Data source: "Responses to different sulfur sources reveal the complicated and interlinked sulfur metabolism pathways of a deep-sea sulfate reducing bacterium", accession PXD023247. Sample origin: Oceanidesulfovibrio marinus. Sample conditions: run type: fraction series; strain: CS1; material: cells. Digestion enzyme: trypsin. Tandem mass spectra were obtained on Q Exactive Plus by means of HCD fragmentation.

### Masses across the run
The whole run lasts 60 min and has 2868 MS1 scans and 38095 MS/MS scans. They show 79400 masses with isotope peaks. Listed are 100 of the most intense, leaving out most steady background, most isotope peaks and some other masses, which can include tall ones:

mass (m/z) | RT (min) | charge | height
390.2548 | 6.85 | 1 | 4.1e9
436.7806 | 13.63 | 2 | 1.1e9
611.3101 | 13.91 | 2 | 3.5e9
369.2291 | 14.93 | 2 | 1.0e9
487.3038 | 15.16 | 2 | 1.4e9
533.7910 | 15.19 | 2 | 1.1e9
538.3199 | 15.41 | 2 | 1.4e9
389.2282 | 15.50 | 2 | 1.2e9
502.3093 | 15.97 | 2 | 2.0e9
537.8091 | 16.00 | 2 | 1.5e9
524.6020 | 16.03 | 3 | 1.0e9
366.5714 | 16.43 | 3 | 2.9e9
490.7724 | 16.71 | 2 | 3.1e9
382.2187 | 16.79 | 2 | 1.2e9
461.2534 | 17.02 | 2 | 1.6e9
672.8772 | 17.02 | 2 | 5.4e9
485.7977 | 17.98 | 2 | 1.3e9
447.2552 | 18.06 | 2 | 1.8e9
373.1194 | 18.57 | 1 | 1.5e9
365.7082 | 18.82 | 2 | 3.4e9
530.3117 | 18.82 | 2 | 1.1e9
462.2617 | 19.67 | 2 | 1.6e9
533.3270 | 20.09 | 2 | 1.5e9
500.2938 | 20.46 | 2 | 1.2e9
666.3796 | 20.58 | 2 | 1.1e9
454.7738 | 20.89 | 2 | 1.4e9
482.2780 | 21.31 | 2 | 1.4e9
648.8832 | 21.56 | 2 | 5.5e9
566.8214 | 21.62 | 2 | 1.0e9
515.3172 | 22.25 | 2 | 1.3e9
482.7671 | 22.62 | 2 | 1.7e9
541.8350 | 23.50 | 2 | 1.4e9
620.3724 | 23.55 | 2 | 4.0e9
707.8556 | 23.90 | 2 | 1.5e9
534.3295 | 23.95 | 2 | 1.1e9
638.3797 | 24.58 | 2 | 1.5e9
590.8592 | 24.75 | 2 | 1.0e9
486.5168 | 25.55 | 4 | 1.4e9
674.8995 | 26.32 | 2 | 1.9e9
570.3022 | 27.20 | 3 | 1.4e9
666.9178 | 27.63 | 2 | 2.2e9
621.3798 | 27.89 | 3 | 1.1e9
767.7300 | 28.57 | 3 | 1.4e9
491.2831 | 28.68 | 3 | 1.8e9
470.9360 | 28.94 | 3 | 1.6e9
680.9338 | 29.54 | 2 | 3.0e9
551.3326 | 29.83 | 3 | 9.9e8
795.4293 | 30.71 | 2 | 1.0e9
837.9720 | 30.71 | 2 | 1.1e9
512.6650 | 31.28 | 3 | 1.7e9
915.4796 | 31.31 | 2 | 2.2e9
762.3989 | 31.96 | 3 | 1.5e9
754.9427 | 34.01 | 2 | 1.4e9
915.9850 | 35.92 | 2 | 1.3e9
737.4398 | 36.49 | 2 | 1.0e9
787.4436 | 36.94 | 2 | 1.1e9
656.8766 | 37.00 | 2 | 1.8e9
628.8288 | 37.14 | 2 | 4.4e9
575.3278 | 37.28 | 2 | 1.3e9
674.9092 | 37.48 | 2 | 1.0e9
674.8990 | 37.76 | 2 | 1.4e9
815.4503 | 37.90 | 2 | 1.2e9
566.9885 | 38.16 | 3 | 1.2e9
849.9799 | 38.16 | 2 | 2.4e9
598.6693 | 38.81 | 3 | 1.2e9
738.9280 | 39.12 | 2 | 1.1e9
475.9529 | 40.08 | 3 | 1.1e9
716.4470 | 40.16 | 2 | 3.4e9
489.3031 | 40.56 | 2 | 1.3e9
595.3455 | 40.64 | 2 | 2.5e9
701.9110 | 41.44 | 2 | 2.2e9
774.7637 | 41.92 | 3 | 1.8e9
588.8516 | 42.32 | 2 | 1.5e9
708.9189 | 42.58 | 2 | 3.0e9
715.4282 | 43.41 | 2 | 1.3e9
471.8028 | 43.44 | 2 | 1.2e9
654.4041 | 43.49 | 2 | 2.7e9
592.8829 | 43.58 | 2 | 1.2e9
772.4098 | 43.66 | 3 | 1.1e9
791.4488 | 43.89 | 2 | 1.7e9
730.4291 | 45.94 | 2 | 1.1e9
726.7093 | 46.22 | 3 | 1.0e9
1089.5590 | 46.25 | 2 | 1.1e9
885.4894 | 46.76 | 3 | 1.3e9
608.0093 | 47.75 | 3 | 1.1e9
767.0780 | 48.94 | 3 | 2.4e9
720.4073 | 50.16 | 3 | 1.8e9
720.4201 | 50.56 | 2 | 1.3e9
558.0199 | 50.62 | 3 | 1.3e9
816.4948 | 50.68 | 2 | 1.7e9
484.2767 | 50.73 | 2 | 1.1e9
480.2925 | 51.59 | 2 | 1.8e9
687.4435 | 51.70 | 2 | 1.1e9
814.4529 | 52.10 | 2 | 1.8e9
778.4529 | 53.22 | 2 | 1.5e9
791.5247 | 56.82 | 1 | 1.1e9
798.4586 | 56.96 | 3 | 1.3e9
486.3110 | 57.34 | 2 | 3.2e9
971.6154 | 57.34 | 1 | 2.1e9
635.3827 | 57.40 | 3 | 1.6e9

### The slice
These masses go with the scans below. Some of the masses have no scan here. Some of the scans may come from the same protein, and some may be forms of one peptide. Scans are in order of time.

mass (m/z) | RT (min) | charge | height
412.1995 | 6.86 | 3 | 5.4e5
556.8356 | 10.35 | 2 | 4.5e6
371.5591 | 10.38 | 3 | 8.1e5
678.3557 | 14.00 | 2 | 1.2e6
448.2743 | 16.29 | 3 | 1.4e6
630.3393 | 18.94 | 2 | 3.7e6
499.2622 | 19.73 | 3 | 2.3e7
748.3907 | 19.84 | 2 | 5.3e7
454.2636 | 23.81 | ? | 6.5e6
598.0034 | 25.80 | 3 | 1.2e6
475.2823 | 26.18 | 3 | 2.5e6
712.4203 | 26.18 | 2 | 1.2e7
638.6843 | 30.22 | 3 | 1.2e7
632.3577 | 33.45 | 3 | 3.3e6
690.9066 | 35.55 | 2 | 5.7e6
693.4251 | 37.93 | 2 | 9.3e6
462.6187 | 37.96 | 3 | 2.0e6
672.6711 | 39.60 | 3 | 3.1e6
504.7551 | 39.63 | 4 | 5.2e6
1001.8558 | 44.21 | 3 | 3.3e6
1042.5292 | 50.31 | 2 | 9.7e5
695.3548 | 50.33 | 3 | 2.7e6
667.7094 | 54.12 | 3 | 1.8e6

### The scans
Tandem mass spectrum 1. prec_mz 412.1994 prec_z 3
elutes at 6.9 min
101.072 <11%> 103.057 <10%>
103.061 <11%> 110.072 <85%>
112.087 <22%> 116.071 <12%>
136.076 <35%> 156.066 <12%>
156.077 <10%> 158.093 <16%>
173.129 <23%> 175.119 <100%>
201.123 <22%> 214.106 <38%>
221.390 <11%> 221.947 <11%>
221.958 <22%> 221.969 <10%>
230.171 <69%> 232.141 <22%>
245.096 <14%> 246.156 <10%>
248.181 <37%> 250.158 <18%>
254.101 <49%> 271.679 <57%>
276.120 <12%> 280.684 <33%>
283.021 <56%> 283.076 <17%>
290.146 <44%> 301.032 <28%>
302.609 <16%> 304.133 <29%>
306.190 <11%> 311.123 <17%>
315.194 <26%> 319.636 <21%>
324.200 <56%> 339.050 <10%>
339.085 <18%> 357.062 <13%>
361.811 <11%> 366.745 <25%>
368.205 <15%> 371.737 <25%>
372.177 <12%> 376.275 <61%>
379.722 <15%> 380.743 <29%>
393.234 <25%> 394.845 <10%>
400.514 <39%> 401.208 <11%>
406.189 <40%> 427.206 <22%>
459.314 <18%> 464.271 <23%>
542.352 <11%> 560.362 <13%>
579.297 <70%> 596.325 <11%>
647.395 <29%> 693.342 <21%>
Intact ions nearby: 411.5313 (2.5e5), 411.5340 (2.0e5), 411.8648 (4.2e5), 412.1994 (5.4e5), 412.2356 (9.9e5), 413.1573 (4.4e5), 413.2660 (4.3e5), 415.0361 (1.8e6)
Potential peptides: {"[TMT6plex]-YADNNHDR isolated at M+1": "almost certain, 99%"}
Ions assigned: 110.072 (immonium H) | 112.087 (immonium R-NH3) | 136.076 (immonium Y) | 158.093 (y1-NH3) | 175.119 (y1) | 214.106 (y3++) | 230.171 (tag ion) | 290.146 (y2) | 319.636 (y5-NH3++) | 393.234 (b1) | 406.189 (precursor-NH3+++) | 427.206 (y3) | 464.271 (b2) | 579.297 (b3) | 693.342 (b4)

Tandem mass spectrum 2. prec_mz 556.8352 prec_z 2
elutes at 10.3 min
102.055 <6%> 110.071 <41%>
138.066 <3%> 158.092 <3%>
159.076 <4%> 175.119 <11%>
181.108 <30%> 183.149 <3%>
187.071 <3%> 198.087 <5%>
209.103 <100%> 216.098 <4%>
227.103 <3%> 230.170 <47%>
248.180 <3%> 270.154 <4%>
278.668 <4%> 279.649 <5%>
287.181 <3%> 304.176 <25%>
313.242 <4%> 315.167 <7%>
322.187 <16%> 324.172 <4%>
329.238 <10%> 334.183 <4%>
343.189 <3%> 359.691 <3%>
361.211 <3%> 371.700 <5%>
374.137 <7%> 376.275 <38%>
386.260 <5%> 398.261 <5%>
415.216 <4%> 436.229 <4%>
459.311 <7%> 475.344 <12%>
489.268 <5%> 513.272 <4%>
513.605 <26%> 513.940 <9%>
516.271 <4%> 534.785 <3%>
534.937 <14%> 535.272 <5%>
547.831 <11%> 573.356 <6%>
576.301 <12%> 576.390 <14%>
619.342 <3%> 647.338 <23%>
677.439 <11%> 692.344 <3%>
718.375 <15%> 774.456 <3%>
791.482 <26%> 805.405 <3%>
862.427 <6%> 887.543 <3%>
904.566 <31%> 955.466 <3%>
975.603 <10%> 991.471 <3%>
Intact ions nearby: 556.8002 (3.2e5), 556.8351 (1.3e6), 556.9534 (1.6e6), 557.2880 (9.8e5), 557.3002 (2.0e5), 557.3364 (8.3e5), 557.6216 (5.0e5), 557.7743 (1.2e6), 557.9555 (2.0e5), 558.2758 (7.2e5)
Potential peptides: {"HAINTTVK[TMT6plex]": "almost certain, 99%"}
Ions assigned: 110.071 (immonium H) | 181.108 (a2) | 198.087 (internal-NT-H2O) | 209.103 (b2) | 216.098 (internal-NT) | 230.170 (tag ion) | 304.176 (b3-H2O) | 322.187 (b3) | 376.275 (y1) | 436.229 (b4) | 475.344 (y2) | 547.831 (precursor-H2O++) | 576.390 (y3) | 677.439 (y4) | 774.456 (y5-NH3) | 791.482 (y5) | 887.543 (y6-NH3) | 904.566 (y6) | 975.603 (y7)

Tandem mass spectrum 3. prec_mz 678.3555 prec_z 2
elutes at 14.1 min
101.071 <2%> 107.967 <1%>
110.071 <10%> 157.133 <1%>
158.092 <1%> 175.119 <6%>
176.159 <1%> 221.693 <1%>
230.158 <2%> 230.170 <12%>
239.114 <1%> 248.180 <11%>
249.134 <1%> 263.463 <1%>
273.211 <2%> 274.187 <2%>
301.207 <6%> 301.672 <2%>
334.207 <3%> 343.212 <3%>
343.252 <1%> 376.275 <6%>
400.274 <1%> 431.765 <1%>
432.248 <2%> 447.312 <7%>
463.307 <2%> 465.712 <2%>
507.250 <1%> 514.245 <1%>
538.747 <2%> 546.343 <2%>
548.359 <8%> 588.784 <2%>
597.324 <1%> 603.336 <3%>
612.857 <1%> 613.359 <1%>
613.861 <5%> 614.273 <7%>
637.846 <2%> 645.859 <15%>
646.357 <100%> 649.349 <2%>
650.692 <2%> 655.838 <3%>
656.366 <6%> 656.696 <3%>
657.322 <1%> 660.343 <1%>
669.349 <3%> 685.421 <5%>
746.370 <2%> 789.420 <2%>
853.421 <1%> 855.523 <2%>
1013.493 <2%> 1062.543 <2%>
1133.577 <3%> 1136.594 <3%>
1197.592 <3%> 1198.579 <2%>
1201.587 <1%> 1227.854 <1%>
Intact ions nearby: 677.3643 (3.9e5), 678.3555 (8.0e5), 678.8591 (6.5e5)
Potential peptides: {"[TMT6plex]-AMANEM[Oxidation]SK[TMT6plex]": "highly likely, 85%"}
Ions assigned: 230.170 (tag ion) | 273.211 (a1) | 301.207 (b1) | 376.275 (y1) | 432.248 (b2) | 463.307 (y2) | 546.343 (y3-CH4SO) | 646.357 (precursor-CH4SO++) | 669.349 (precursor-H2O++) | 746.370 (b5) | 853.421 (y5)

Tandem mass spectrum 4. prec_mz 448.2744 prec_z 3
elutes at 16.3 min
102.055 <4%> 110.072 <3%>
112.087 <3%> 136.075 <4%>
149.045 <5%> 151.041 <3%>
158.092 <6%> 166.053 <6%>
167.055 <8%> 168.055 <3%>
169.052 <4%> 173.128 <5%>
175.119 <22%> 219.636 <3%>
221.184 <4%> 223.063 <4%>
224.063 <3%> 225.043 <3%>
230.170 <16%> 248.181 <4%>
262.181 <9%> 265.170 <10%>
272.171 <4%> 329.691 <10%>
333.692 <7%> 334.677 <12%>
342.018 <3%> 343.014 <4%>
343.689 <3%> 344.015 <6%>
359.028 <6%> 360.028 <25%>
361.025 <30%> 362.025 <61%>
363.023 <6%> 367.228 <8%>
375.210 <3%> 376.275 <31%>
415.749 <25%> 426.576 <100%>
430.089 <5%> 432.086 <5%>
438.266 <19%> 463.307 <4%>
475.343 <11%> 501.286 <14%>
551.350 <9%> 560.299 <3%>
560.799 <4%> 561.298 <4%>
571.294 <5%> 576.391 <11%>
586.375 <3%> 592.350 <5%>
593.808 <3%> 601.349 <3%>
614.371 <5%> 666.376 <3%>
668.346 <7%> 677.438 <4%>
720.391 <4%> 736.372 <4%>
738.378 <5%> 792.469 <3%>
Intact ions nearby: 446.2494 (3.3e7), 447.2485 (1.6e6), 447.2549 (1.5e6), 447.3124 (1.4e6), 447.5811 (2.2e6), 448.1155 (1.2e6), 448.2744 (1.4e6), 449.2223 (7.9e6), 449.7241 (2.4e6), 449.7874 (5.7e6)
Relative to scan 2, this peptide measures about 230.15 Da heavier. Shared peaks include that scan's y1, y2, y3 and y4. Shifted by that mass: scan 2's b4 to 666.376.
Potential peptides: {"[TMT6plex]-HAIN[Deamidated]TTVK[TMT6plex]": "almost certain, 99%"}
Ions assigned: 110.072 (immonium H) | 219.636 (b2++) | 230.170 (tag ion) | 333.692 (b4++) | 367.228 (b1) | 375.210 (b5-H2O++) | 376.275 (y1) | 438.266 (b2) | 475.343 (y2) | 551.350 (b3) | 576.391 (y3) | 666.376 (b4) | 677.438 (y4) | 792.469 (y5)

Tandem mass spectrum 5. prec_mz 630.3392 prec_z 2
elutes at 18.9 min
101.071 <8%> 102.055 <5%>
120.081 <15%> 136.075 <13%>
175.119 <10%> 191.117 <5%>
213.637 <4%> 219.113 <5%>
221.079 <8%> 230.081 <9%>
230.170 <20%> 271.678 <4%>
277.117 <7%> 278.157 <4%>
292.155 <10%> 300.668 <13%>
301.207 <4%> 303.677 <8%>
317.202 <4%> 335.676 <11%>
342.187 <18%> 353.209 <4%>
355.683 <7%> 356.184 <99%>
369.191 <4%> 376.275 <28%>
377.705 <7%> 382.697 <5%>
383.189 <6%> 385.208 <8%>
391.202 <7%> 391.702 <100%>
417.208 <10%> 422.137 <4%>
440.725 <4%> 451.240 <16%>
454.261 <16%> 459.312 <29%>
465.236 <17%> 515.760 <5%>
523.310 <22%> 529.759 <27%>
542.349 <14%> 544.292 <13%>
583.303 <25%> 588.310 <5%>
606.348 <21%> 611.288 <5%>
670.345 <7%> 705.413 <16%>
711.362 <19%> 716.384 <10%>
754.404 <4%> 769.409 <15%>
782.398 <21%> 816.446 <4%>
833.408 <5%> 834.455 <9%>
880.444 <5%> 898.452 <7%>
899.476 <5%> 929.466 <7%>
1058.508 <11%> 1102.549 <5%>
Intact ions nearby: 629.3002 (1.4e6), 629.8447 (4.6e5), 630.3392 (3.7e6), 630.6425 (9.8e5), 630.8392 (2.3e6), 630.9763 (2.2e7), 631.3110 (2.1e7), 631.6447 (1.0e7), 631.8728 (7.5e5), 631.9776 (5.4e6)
Potential peptides: {"[TMT6plex]-AQDVQQWR": "highly likely, 90%"}
Ions assigned: 101.071 (immonium Q) | 175.119 (y1) | 230.170 (tag ion) | 301.207 (b1) | 544.292 (b3) | 716.384 (y5) | 899.476 (b6)
Looks chimeric with: [TMT6plex]-SHEQAFEYM[Oxidation]M[Oxidation]K[TMT6plex] (3+, m/z 630.98): 376.275 (y1) | 454.261 (b2) | 523.310 (y2) | 583.303 (b3) | 670.345 (y3) | 711.362 (b4) | 782.398 (b5) | 833.408 (y4) | 929.466 (b6) | 1058.508 (b7)

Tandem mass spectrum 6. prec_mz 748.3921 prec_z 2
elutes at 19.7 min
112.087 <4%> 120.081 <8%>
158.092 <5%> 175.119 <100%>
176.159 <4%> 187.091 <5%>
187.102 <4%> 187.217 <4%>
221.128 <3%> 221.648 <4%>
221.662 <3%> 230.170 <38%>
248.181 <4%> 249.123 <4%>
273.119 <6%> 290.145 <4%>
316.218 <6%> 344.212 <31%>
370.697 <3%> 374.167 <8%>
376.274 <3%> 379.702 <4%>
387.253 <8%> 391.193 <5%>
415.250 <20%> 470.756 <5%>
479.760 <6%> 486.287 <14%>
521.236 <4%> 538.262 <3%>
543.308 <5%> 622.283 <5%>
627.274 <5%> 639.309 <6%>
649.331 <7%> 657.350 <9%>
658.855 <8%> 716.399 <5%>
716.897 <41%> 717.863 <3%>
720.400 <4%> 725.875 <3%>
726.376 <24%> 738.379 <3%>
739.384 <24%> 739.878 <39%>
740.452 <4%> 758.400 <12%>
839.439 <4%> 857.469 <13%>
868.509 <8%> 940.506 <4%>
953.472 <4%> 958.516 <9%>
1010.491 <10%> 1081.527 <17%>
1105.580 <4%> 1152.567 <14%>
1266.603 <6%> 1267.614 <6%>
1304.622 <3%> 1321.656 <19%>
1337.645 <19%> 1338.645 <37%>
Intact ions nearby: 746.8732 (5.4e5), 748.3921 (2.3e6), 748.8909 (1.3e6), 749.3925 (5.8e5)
Potential peptides: {"[TMT6plex]-NAAGNTVTFTDR": "almost certain, 99%"}
Ions assigned: 112.087 (immonium R-NH3) | 120.081 (immonium F) | 158.092 (y1-NH3) | 175.119 (y1) | 221.128 (internal-TF-CO) | 230.170 (tag ion) | 249.123 (internal-TF) | 273.119 (y2-NH3) | 290.145 (y2) | 316.218 (a1) | 344.212 (b1) | 374.167 (y3-NH3) | 387.253 (a2) | 391.193 (y3) | 415.250 (b2) | 486.287 (b3) | 521.236 (y4-NH3) | 538.262 (y4) | 543.308 (b4) | 622.283 (y5-NH3) | 639.309 (y5) | 657.350 (b5) | 738.379 (y6) | 739.384 (precursor-H2O++) | 739.878 (precursor-NH3++) | 758.400 (b6) | 857.469 (b7) | 940.506 (b8-H2O) | 953.472 (y8) | 958.516 (b8) | 1010.491 (y9) | 1081.527 (y10) | 1105.580 (b9) | 1152.567 (y11) | 1304.622 (b11-NH3) | 1321.656 (b11)

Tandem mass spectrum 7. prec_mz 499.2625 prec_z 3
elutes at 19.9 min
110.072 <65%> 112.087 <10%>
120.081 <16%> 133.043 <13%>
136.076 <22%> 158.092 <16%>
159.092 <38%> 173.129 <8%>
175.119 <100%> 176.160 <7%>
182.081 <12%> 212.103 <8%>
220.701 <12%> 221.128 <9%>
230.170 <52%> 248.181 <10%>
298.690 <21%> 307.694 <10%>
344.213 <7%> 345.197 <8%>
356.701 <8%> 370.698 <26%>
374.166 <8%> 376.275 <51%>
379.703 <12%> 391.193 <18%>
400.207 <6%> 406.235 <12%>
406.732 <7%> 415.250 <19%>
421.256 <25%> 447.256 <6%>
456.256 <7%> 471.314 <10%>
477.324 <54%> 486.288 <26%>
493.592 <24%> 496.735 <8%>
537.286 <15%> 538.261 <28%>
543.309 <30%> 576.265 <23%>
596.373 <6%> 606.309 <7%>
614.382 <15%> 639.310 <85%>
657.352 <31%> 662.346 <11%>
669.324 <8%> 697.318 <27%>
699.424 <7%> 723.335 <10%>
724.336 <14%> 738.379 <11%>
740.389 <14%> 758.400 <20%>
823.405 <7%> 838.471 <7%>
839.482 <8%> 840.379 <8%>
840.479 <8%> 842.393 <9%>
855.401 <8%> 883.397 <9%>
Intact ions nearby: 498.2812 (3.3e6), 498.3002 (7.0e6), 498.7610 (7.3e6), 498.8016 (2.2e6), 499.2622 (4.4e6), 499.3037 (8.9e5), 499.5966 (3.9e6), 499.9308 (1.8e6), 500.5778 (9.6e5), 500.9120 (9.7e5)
Same neutral mass as scan 6, at another charge and at about the same time. Shared peaks include that scan's b4, b5, b6, y1, y3, y4, y5 and y6.
Potential peptides: {"[TMT6plex]-NAAGNTVTFTDR": "almost certain, 99%"}
Ions assigned: 112.087 (immonium R-NH3) | 120.081 (immonium F) | 158.092 (y1-NH3) | 175.119 (y1) | 230.170 (tag ion) | 344.213 (b1) | 374.166 (y3-NH3) | 391.193 (y3) | 415.250 (b2) | 486.288 (b3) | 538.261 (y4) | 543.309 (b4) | 639.310 (y5) | 657.352 (b5) | 738.379 (y6) | 740.389 (b6-H2O) | 758.400 (b6)

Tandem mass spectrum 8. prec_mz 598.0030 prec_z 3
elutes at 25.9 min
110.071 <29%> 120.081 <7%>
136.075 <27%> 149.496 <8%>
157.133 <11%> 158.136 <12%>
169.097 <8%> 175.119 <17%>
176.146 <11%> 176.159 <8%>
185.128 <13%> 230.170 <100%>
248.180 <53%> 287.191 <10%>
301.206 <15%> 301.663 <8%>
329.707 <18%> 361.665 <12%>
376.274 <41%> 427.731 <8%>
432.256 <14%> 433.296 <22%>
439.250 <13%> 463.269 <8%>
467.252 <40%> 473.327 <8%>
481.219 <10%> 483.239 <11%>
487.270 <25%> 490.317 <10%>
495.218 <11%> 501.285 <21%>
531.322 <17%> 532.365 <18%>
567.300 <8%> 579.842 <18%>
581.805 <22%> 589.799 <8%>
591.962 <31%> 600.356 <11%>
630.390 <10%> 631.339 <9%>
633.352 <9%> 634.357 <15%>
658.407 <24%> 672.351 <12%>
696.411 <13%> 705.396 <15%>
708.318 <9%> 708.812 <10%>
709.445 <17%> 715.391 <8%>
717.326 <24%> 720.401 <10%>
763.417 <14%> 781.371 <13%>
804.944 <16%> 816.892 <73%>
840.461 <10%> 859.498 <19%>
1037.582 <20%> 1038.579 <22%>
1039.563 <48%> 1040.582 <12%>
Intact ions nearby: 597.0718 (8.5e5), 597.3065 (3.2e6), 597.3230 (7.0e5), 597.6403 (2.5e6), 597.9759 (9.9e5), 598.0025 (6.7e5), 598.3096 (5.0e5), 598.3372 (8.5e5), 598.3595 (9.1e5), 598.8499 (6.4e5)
Potential peptides: {"[TMT6plex]-RYTAPDGTAVVLSGR": "highly likely, 90%"}
Ions assigned: 136.075 (immonium Y) | 175.119 (y1) | 230.170 (tag ion) | 432.256 (y4) | 467.252 (b6++) | 531.322 (y5) | 581.805 (b9++) | 630.390 (y6) | 631.339 (b10++) | 633.352 (b3-NH3) | 859.498 (y9)
Looks chimeric with: [TMT6plex]-AADLYGK[TMT6plex] (2+, m/z 598.36): 376.274 (y1) | 433.296 (y2) | 487.270 (b3) | 600.356 (b4) | 709.445 (y4) | 763.417 (b5)

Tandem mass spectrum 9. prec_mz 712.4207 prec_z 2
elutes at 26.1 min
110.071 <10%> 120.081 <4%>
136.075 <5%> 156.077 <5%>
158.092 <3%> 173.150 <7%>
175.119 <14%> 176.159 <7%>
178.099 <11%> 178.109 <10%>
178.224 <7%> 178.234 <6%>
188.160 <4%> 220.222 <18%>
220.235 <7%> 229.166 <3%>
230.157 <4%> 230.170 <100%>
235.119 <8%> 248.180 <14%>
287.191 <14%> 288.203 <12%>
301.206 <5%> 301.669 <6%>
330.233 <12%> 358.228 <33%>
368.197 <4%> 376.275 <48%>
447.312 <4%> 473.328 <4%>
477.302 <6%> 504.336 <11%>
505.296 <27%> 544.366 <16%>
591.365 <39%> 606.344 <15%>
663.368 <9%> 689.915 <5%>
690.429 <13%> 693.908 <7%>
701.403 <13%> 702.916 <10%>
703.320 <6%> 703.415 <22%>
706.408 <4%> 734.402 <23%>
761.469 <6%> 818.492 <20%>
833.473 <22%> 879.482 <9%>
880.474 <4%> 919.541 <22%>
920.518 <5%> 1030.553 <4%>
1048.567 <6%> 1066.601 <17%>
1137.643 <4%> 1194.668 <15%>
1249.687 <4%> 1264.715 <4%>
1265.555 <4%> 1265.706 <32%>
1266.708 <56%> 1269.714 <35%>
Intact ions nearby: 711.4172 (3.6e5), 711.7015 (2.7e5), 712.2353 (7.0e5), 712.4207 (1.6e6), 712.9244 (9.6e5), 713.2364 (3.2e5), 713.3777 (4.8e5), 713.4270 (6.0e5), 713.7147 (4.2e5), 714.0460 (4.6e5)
Potential peptides: {"[TMT6plex]-GAFTGAVSQK[TMT6plex]": "almost certain, 99%"}
Ions assigned: 120.081 (immonium F) | 230.170 (tag ion) | 287.191 (b1) | 330.233 (a2) | 358.228 (b2) | 376.275 (y1) | 477.302 (a3) | 504.336 (y2) | 505.296 (b3) | 591.365 (y3) | 606.344 (b4) | 663.368 (b5) | 690.429 (y4) | 703.415 (precursor-H2O++) | 706.408 (a6) | 734.402 (b6) | 761.469 (y5) | 818.492 (y6) | 833.473 (b7) | 919.541 (y7) | 1030.553 (b9-H2O) | 1048.567 (b9) | 1066.601 (y8) | 1137.643 (y9)

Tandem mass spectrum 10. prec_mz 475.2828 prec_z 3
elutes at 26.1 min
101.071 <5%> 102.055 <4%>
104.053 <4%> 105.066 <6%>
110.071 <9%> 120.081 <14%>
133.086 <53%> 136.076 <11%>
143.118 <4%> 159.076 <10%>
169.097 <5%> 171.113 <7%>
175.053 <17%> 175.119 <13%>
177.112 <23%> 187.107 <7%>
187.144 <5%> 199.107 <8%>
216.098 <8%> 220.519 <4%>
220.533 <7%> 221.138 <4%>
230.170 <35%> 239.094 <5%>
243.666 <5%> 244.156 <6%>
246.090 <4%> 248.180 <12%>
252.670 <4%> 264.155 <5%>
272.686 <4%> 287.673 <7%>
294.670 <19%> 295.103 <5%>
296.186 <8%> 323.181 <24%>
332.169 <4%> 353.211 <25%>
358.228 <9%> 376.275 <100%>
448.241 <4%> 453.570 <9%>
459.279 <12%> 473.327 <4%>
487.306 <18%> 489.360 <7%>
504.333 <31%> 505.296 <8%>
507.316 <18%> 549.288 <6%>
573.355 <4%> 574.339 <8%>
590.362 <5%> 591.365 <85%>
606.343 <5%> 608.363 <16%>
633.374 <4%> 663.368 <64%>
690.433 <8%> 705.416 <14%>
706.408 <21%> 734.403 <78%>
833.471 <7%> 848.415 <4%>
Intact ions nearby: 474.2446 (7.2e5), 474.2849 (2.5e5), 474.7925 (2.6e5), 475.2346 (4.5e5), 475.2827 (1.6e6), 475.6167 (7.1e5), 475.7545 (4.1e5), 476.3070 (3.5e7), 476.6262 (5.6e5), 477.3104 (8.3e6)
The same neutral mass as scan 9, in a different charge state and at about the same time. The peaks in common include scan 9's b4, b5, b6, b7, y1, y2, y3 and y4.
Potential peptides: {"[TMT6plex]-GAFTGAVSQK[TMT6plex]": "almost certain, 99%"}
Ions assigned: 101.071 (immonium Q) | 120.081 (immonium F) | 143.118 (internal-AV-CO) | 159.076 (internal-TG) | 169.097 (internal-VS-H2O) | 171.113 (internal-AV) | 187.107 (internal-VS) | 216.098 (internal-SQ) | 230.170 (tag ion) | 244.156 (y2-NH3++) | 252.670 (y2++) | 287.673 (y3-NH3++) | 296.186 (y3++) | 358.228 (b2) | 376.275 (y1) | 487.306 (y2-NH3) | 504.333 (y2) | 505.296 (b3) | 573.355 (y3-H2O) | 574.339 (y3-NH3) | 591.365 (y3) | 606.343 (b4) | 663.368 (b5) | 690.433 (y4) | 706.408 (a6) | 734.403 (b6) | 833.471 (b7)

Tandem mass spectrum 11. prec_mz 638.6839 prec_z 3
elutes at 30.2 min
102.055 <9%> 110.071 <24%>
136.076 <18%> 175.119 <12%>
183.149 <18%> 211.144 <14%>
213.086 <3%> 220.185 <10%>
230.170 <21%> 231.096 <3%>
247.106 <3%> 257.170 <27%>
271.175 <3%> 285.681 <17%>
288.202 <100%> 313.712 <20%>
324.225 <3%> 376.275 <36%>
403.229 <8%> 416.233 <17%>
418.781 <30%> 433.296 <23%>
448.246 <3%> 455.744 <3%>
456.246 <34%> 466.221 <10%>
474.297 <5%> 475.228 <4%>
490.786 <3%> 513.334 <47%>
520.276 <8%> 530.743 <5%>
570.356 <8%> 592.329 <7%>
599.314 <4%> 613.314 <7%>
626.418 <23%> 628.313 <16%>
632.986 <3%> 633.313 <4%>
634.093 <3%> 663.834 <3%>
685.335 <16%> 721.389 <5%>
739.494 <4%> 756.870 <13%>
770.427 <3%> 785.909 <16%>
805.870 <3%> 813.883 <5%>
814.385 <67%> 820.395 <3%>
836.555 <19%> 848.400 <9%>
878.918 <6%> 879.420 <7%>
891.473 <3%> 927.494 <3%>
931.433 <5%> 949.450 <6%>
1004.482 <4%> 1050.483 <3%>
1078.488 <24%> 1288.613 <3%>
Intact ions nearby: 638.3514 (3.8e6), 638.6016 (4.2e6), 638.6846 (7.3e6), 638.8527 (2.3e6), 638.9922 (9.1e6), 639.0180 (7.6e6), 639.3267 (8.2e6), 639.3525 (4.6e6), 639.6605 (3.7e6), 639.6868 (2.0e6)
Potential peptides: {"[TMT6plex]-GEPN[Deamidated]GYTEPILHK[TMT6plex]": "almost certain, 98%"}
Ions assigned: 102.055 (immonium E) | 110.071 (immonium H) | 136.076 (immonium Y) | 183.149 (internal-PI-CO) | 211.144 (internal-PI) | 213.086 (internal-PN[Deamidated]) | 230.170 (tag ion) | 231.096 (internal-TE) | 257.170 (y2++) | 313.712 (y3++) | 324.225 (internal-PIL) | 376.275 (y1) | 416.233 (b2) | 418.781 (y5++) | 474.297 (y6-H2O++) | 513.334 (y2) | 626.418 (y3) | 628.313 (b4) | 685.335 (b5) | 836.555 (y5) | 848.400 (b6) | 931.433 (b7-H2O) | 949.450 (b7) | 1078.488 (b8) | 1288.613 (b10)

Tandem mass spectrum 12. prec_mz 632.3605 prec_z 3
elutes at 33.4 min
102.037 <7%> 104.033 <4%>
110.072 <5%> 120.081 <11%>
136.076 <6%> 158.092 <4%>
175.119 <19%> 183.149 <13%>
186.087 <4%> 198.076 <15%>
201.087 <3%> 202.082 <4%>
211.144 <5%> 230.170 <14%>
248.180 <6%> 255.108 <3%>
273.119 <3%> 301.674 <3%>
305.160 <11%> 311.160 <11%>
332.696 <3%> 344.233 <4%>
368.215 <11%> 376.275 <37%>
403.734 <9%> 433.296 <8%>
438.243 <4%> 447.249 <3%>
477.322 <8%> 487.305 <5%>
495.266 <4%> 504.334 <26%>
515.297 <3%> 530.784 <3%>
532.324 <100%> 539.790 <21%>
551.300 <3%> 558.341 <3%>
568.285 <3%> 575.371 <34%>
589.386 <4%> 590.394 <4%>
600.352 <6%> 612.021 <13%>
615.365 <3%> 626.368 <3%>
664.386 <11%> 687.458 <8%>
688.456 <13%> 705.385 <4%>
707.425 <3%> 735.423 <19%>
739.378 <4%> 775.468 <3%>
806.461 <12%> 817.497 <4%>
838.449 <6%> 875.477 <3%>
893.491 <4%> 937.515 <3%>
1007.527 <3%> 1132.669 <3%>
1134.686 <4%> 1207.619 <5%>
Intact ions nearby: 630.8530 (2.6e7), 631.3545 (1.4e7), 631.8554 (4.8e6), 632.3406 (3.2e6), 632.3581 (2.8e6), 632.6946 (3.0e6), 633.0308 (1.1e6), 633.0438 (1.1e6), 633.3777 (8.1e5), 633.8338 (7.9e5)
Potential peptides: {"[TMT6plex]-GYTLAASNAELAQK[TMT6plex]": "almost certain, 99%"}
Ions assigned: 136.076 (immonium Y) | 230.170 (tag ion) | 255.108 (internal-ASN-H2O) | 273.119 (internal-ASN) | 376.275 (y1) | 487.305 (y2-NH3) | 504.334 (y2) | 551.300 (b3) | 558.341 (y3-NH3) | 575.371 (y3) | 664.386 (b4) | 688.456 (y4) | 707.425 (a5) | 735.423 (b5) | 806.461 (b6) | 817.497 (y5) | 875.477 (b7-H2O) | 893.491 (b7) | 1007.527 (b8) | 1207.619 (b10)

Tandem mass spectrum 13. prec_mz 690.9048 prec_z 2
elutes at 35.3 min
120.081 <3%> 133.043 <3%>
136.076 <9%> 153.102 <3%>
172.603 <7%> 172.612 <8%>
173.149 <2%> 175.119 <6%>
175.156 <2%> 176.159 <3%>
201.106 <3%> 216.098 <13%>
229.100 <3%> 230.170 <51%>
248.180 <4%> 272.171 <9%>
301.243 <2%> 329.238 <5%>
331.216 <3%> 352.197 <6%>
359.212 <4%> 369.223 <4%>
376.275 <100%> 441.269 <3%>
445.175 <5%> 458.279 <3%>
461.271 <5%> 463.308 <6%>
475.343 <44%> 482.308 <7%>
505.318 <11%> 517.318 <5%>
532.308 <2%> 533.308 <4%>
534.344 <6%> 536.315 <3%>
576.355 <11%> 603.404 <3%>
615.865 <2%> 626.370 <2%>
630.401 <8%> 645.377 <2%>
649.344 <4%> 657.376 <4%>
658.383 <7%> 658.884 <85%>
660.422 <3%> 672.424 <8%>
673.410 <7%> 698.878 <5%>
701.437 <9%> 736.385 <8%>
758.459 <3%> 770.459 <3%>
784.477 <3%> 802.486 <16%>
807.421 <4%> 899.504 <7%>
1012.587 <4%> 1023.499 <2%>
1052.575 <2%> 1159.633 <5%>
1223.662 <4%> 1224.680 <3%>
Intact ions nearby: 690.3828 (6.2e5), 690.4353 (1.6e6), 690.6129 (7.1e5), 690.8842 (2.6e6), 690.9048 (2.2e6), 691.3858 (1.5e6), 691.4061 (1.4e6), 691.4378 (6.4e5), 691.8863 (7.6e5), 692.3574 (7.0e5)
Potential peptides: {"[TMT6plex]-VEQALELPPR": "highly likely, 90%"}
Ions assigned: 175.119 (y1) | 230.170 (tag ion) | 272.171 (y2) | 301.243 (a1) | 329.238 (b1) | 352.197 (y3-NH3) | 369.223 (y3) | 458.279 (b2) | 482.308 (y4) | 657.376 (b4) | 770.459 (b5) | 899.504 (b6) | 1012.587 (b7) | 1052.575 (y9)

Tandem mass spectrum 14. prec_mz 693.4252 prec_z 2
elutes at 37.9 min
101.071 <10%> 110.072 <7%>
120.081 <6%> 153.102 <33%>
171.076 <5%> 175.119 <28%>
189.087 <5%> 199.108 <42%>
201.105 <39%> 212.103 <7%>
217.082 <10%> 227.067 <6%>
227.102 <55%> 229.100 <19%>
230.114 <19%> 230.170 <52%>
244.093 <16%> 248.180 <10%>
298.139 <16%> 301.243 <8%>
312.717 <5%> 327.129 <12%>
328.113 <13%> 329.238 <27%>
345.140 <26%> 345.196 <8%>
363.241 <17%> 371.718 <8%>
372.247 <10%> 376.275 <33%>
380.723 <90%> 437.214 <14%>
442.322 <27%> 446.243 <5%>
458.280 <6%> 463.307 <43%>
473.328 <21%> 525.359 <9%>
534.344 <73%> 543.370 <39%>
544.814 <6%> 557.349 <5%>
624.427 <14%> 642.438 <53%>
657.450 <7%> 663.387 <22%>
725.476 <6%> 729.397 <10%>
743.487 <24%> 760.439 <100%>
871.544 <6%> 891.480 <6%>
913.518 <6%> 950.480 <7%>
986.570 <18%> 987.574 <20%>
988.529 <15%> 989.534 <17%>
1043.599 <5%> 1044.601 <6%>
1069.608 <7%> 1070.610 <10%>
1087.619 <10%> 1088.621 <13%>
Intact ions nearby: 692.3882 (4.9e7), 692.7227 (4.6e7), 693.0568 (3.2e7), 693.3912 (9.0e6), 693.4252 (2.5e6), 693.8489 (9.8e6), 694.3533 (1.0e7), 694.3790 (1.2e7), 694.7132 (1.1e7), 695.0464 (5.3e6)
Potential peptides: {"[TMT6plex]-DIVGDLAPK[TMT6plex]": "highly likely, 90%"}
Ions assigned: 230.170 (tag ion) | 345.196 (b1) | 376.275 (y1) | 458.280 (b2) | 473.328 (y2) | 557.349 (b3) | 657.450 (y4) | 729.397 (b5) | 913.518 (b7)

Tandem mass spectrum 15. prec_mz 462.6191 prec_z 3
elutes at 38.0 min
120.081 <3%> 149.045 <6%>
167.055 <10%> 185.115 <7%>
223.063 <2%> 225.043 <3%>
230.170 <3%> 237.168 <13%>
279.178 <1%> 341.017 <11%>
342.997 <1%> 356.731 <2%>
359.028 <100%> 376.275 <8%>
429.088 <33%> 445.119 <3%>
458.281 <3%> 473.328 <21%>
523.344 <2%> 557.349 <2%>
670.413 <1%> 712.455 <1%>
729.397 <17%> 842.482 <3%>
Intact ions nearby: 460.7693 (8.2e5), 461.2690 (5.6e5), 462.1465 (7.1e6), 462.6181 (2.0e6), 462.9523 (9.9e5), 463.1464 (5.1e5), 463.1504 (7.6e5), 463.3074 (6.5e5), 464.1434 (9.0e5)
The same neutral mass as scan 14, in a different charge state and at about the same time. Shared peaks include that scan's b2, b3, b5, y1 and y2.
Potential peptides: {"[TMT6plex]-DIVGDLAPK[TMT6plex]": "almost certain, 99%"}
Ions assigned: 230.170 (tag ion) | 237.168 (y2++) | 376.275 (y1) | 458.281 (b2) | 473.328 (y2) | 557.349 (b3) | 729.397 (b5) | 842.482 (b6)

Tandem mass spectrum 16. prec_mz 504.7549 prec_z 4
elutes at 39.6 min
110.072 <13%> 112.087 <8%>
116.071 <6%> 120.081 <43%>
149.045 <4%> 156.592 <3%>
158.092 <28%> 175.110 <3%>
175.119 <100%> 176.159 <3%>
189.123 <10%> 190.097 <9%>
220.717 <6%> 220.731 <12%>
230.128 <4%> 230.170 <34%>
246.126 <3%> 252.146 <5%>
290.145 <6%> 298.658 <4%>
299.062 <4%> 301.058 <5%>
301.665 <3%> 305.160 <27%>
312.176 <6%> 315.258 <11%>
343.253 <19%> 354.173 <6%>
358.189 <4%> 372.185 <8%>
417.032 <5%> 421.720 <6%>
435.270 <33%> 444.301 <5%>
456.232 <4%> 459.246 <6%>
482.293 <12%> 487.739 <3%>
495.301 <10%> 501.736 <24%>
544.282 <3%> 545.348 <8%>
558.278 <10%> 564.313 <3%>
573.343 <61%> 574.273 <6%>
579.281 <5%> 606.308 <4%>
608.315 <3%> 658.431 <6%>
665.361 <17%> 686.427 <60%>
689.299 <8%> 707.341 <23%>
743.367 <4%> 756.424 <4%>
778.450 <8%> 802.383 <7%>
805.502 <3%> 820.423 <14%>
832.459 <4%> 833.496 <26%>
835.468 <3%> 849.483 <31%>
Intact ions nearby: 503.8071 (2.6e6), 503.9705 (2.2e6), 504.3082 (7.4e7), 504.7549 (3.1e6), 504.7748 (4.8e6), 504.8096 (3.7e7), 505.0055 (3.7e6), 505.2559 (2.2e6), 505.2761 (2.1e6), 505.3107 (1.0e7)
Potential peptides: {"[TMT6plex]-FNDHVC[Carbamidomethyl]LVLDDFHR": "almost certain, 99%"}
Ions assigned: 110.072 (immonium H) | 112.087 (immonium R-NH3) | 120.081 (immonium F) | 156.592 (y2++) | 158.092 (y1-NH3) | 175.119 (y1) | 230.128 (y3++) | 230.170 (tag ion) | 312.176 (y2) | 372.185 (b4++) | 421.720 (b5++) | 459.246 (y3) | 501.736 (b6++) | 558.278 (b7++) | 574.273 (y4) | 606.308 (b3) | 689.299 (y5) | 743.367 (b4) | 802.383 (y6)

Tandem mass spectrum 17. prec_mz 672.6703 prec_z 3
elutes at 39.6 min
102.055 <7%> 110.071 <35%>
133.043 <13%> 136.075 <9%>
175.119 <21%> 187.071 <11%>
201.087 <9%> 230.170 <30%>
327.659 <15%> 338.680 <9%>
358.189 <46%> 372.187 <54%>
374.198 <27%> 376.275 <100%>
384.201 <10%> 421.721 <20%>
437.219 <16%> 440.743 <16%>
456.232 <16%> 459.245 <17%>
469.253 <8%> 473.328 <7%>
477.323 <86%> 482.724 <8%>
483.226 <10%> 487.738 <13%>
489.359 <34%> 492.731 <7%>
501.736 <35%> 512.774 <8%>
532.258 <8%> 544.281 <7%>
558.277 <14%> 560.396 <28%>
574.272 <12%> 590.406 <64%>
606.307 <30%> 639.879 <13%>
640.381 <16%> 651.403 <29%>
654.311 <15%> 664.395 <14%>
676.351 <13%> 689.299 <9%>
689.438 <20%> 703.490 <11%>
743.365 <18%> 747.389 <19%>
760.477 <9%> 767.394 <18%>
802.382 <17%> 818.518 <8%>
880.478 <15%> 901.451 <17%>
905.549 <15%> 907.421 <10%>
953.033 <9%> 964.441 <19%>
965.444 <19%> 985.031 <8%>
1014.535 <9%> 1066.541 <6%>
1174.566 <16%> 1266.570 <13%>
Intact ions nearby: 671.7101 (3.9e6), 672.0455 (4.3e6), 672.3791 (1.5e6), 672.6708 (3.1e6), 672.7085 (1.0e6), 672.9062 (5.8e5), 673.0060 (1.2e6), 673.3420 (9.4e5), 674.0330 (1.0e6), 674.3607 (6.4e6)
Same neutral mass as scan 16, in a different charge state and at about the same time. The peaks in common include scan 16's b5++, b6++, b7++, y1, y3, y4, y5 and y6.
Potential peptides: {"[TMT6plex]-FNDHVC[Carbamidomethyl]LVLDDFHR": "almost certain, 99%"}
Ions assigned: 110.071 (immonium H) | 133.043 (immonium C(cam)) | 175.119 (y1) | 230.170 (tag ion) | 372.187 (b4++) | 421.721 (b5++) | 459.245 (y3) | 492.731 (b6-H2O++) | 501.736 (b6++) | 558.277 (b7++) | 574.272 (y4) | 606.307 (b3) | 689.299 (y5) | 743.365 (b4) | 802.382 (y6) | 901.451 (y7) | 1014.535 (y8) | 1174.566 (y9)
Looks chimeric with: [TMT6plex]-YNM[Oxidation]LIGESTAEAIK[TMT6plex] (3+, m/z 672.04): 376.275 (y1) | 489.359 (y2) | 560.396 (y3) | 654.311 (b3) | 689.438 (y4) | 760.477 (y5) | 767.394 (b4) | 880.478 (b5) | 1066.541 (b7)

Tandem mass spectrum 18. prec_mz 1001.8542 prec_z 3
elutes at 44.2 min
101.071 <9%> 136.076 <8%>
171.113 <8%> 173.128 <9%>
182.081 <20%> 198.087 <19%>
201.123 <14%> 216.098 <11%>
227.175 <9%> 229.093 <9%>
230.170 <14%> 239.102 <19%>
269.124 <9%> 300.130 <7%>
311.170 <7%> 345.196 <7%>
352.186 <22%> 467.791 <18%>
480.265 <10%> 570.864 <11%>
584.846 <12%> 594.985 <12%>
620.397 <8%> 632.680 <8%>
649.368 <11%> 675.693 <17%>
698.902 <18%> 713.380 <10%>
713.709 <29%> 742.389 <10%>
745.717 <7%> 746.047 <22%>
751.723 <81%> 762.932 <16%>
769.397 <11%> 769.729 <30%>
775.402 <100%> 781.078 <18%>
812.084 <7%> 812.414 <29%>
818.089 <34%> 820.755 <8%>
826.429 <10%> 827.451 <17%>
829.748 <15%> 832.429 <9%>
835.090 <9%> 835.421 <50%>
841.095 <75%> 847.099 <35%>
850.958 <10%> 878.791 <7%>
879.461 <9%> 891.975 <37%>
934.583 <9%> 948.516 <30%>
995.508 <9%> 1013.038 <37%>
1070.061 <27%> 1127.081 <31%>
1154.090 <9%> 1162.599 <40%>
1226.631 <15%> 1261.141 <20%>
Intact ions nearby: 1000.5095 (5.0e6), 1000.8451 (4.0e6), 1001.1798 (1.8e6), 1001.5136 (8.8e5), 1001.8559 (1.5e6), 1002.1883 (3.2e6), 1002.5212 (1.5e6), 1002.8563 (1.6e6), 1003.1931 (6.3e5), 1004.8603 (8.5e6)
Potential peptides: {"[TMT6plex]-SYPK[TMT6plex]PHEVQEELENNAQSILGY": "almost certain, 99%"}
Ions assigned: 101.071 (immonium Q) | 136.076 (immonium Y) | 182.081 (y1) | 230.170 (tag ion) | 239.102 (y2) | 300.130 (internal-NNA) | 352.186 (y3) | 467.791 (b4++) | 480.265 (b2) | 584.846 (b6++) | 649.368 (b7++) | 698.902 (b8++) | 762.932 (b9++) | 827.451 (b10++) | 891.975 (b11++) | 934.583 (b4) | 948.516 (b12++) | 1013.038 (b13++) | 1070.061 (b14++) | 1127.081 (b15++) | 1154.090 (b16-NH3++) | 1162.599 (b16++) | 1226.631 (b17++) | 1261.141 (b18-H2O++)

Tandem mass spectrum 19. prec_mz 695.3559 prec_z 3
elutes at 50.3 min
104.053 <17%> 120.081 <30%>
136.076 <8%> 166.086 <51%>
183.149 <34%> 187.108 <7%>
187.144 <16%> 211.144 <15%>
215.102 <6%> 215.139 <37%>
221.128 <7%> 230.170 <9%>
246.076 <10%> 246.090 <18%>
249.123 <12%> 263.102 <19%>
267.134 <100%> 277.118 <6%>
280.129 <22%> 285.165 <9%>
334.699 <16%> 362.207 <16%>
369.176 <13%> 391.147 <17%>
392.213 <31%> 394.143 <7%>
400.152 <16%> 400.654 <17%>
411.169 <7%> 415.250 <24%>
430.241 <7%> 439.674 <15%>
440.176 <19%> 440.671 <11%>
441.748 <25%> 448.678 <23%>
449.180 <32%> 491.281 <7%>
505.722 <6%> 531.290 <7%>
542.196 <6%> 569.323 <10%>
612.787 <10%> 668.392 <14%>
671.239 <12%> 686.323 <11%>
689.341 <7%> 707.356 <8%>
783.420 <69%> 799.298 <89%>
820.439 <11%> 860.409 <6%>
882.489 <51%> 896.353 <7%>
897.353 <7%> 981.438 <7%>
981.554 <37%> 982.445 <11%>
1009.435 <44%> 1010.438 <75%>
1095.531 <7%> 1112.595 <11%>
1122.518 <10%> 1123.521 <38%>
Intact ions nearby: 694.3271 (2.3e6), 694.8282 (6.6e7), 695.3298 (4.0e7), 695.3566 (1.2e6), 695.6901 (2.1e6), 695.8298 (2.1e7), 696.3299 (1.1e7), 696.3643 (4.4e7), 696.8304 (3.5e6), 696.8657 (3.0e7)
Potential peptides: {"[TMT6plex]-DFQSILQYAEETPASR": "highly likely, 90%"}
Ions assigned: 120.081 (immonium F) | 136.076 (immonium Y) | 230.170 (tag ion) | 430.241 (y4) | 531.290 (y5) | 707.356 (b4) | 820.439 (b5) | 860.409 (y8)

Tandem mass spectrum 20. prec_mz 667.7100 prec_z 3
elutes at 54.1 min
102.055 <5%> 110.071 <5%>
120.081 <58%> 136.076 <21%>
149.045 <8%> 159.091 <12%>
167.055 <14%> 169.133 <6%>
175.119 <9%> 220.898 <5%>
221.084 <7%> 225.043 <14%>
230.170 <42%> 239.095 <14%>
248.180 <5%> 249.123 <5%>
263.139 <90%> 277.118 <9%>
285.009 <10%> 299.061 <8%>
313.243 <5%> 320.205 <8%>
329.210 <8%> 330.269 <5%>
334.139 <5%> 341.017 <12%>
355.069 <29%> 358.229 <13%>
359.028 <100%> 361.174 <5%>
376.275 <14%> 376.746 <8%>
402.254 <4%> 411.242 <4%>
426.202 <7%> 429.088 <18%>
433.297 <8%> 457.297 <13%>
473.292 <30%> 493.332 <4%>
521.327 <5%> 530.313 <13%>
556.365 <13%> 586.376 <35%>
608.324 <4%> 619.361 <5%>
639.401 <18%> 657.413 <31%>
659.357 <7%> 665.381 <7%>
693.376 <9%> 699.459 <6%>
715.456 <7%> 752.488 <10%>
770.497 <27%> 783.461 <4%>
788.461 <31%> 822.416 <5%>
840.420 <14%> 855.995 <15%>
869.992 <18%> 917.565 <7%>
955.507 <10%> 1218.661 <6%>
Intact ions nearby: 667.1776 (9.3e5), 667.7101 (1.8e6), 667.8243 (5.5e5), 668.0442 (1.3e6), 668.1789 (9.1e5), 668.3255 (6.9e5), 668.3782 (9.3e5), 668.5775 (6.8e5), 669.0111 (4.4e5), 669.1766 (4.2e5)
Potential peptides: {"[TMT6plex]-QVVTIFEGDK[TMT6plex]YPF": "almost certain, 99%"}
Ions assigned: 102.055 (immonium E) | 120.081 (immonium F) | 136.076 (immonium Y) | 230.170 (tag ion) | 263.139 (y2) | 334.139 (internal-FEG) | 358.229 (b1) | 426.202 (y3) | 457.297 (b2) | 530.313 (internal-GDK[TMT6plex]) | 556.365 (b3) | 639.401 (b4-H2O) | 657.413 (b4) | 659.357 (internal-EGDK[TMT6plex]) | 693.376 (internal-GDK[TMT6plex]Y) | 752.488 (b5-H2O) | 770.497 (b5) | 783.461 (y4) | 788.461 (b10++) | 869.992 (b11++) | 917.565 (b6) | 955.507 (y6) | 1218.661 (b9)

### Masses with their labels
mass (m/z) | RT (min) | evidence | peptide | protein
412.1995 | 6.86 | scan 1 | [TMT6plex]-YADNNHDR isolated at M+1 | Chromosomal replication initiator protein DnaA (A0ABX6NHH5)
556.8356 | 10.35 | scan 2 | HAINTTVK[TMT6plex] | Uncharacterized protein (A0A6P1ZCT1)
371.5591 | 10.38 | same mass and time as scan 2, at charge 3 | HAINTTVK[TMT6plex] | Uncharacterized protein (A0A6P1ZCT1)
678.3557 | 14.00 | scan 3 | [TMT6plex]-AMANEM[Oxidation]SK[TMT6plex] | Chromosomal replication initiator protein DnaA (A0ABX6NHH5)
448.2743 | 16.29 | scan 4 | [TMT6plex]-HAIN[Deamidated]TTVK[TMT6plex] | Uncharacterized protein (A0A6P1ZCT1)
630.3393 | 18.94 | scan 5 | [TMT6plex]-AQDVQQWR | Tetratricopeptide repeat protein (A0ABX6NIX5)
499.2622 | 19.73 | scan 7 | [TMT6plex]-NAAGNTVTFTDR | Prepilin-type N-terminal cleavage/methylation domain-containing protein (A0A6P1ZME9)
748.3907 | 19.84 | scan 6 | [TMT6plex]-NAAGNTVTFTDR | Prepilin-type N-terminal cleavage/methylation domain-containing protein (A0A6P1ZME9)
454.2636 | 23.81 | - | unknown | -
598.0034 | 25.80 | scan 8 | [TMT6plex]-RYTAPDGTAVVLSGR | glcB
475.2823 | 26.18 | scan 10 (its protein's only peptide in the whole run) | [TMT6plex]-GAFTGAVSQK[TMT6plex] | HAMP domain-containing protein (A0A6P1ZG45) (rests on one peptide)
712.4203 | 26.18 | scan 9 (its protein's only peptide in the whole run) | [TMT6plex]-GAFTGAVSQK[TMT6plex] | HAMP domain-containing protein (A0A6P1ZG45) (rests on one peptide)
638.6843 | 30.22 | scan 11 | [TMT6plex]-GEPN[Deamidated]GYTEPILHK[TMT6plex] | glcB
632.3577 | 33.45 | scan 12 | [TMT6plex]-GYTLAASNAELAQK[TMT6plex] | Prepilin-type N-terminal cleavage/methylation domain-containing protein (A0A6P1ZME9)
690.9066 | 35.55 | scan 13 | [TMT6plex]-VEQALELPPR | glcB
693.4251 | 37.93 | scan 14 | [TMT6plex]-DIVGDLAPK[TMT6plex] | Tetratricopeptide repeat protein (A0ABX6NIX5)
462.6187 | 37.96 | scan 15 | [TMT6plex]-DIVGDLAPK[TMT6plex] | Tetratricopeptide repeat protein (A0ABX6NIX5)
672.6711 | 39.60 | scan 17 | [TMT6plex]-FNDHVC[Carbamidomethyl]LVLDDFHR | Chromosomal replication initiator protein DnaA (A0ABX6NHH5)
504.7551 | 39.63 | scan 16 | [TMT6plex]-FNDHVC[Carbamidomethyl]LVLDDFHR | Chromosomal replication initiator protein DnaA (A0ABX6NHH5)
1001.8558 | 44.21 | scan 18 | [TMT6plex]-SYPK[TMT6plex]PHEVQEELENNAQSILGY | glcB
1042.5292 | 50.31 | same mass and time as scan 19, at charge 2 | [TMT6plex]-DFQSILQYAEETPASR | Chromosomal replication initiator protein DnaA (A0ABX6NHH5)
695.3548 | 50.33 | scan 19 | [TMT6plex]-DFQSILQYAEETPASR | Chromosomal replication initiator protein DnaA (A0ABX6NHH5)
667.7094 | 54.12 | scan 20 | [TMT6plex]-QVVTIFEGDK[TMT6plex]YPF | Uncharacterized protein (A0A6P1ZCT1)

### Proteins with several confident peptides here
- Scans 1, 3, 16, 17 and 19: 4 peptides of Chromosomal replication initiator protein DnaA (E8L03_14455, A0ABX6NHH5). These scans cover residues 73-80, 150-157, 187-200 and 318-333 of its 426 residues.
- Scans 2, 4 and 20: 2 peptides of Uncharacterized protein (DQK91_19990, A0A6P1ZCT1). These scans cover residues 73-85 and 148-155 of its 162 residues.
- Scans 5, 14 and 15: 2 peptides of Tetratricopeptide repeat protein (E8L03_17435, A0ABX6NIX5). These scans cover residues 840-848 and 1051-1058 of its 1097 residues.
- Scans 6, 7 and 12: 2 peptides of Prepilin-type N-terminal cleavage/methylation domain-containing protein (DQK91_00630, A0A6P1ZME9). These scans cover residues 44-57 and 156-167 of its 179 residues.
- Scans 8, 11, 13 and 18: 4 peptides of Malate synthase G (glcB, A0ABX6NK01). These scans cover residues 321-335, 415-424, 586-607 and 703-715 of its 727 residues.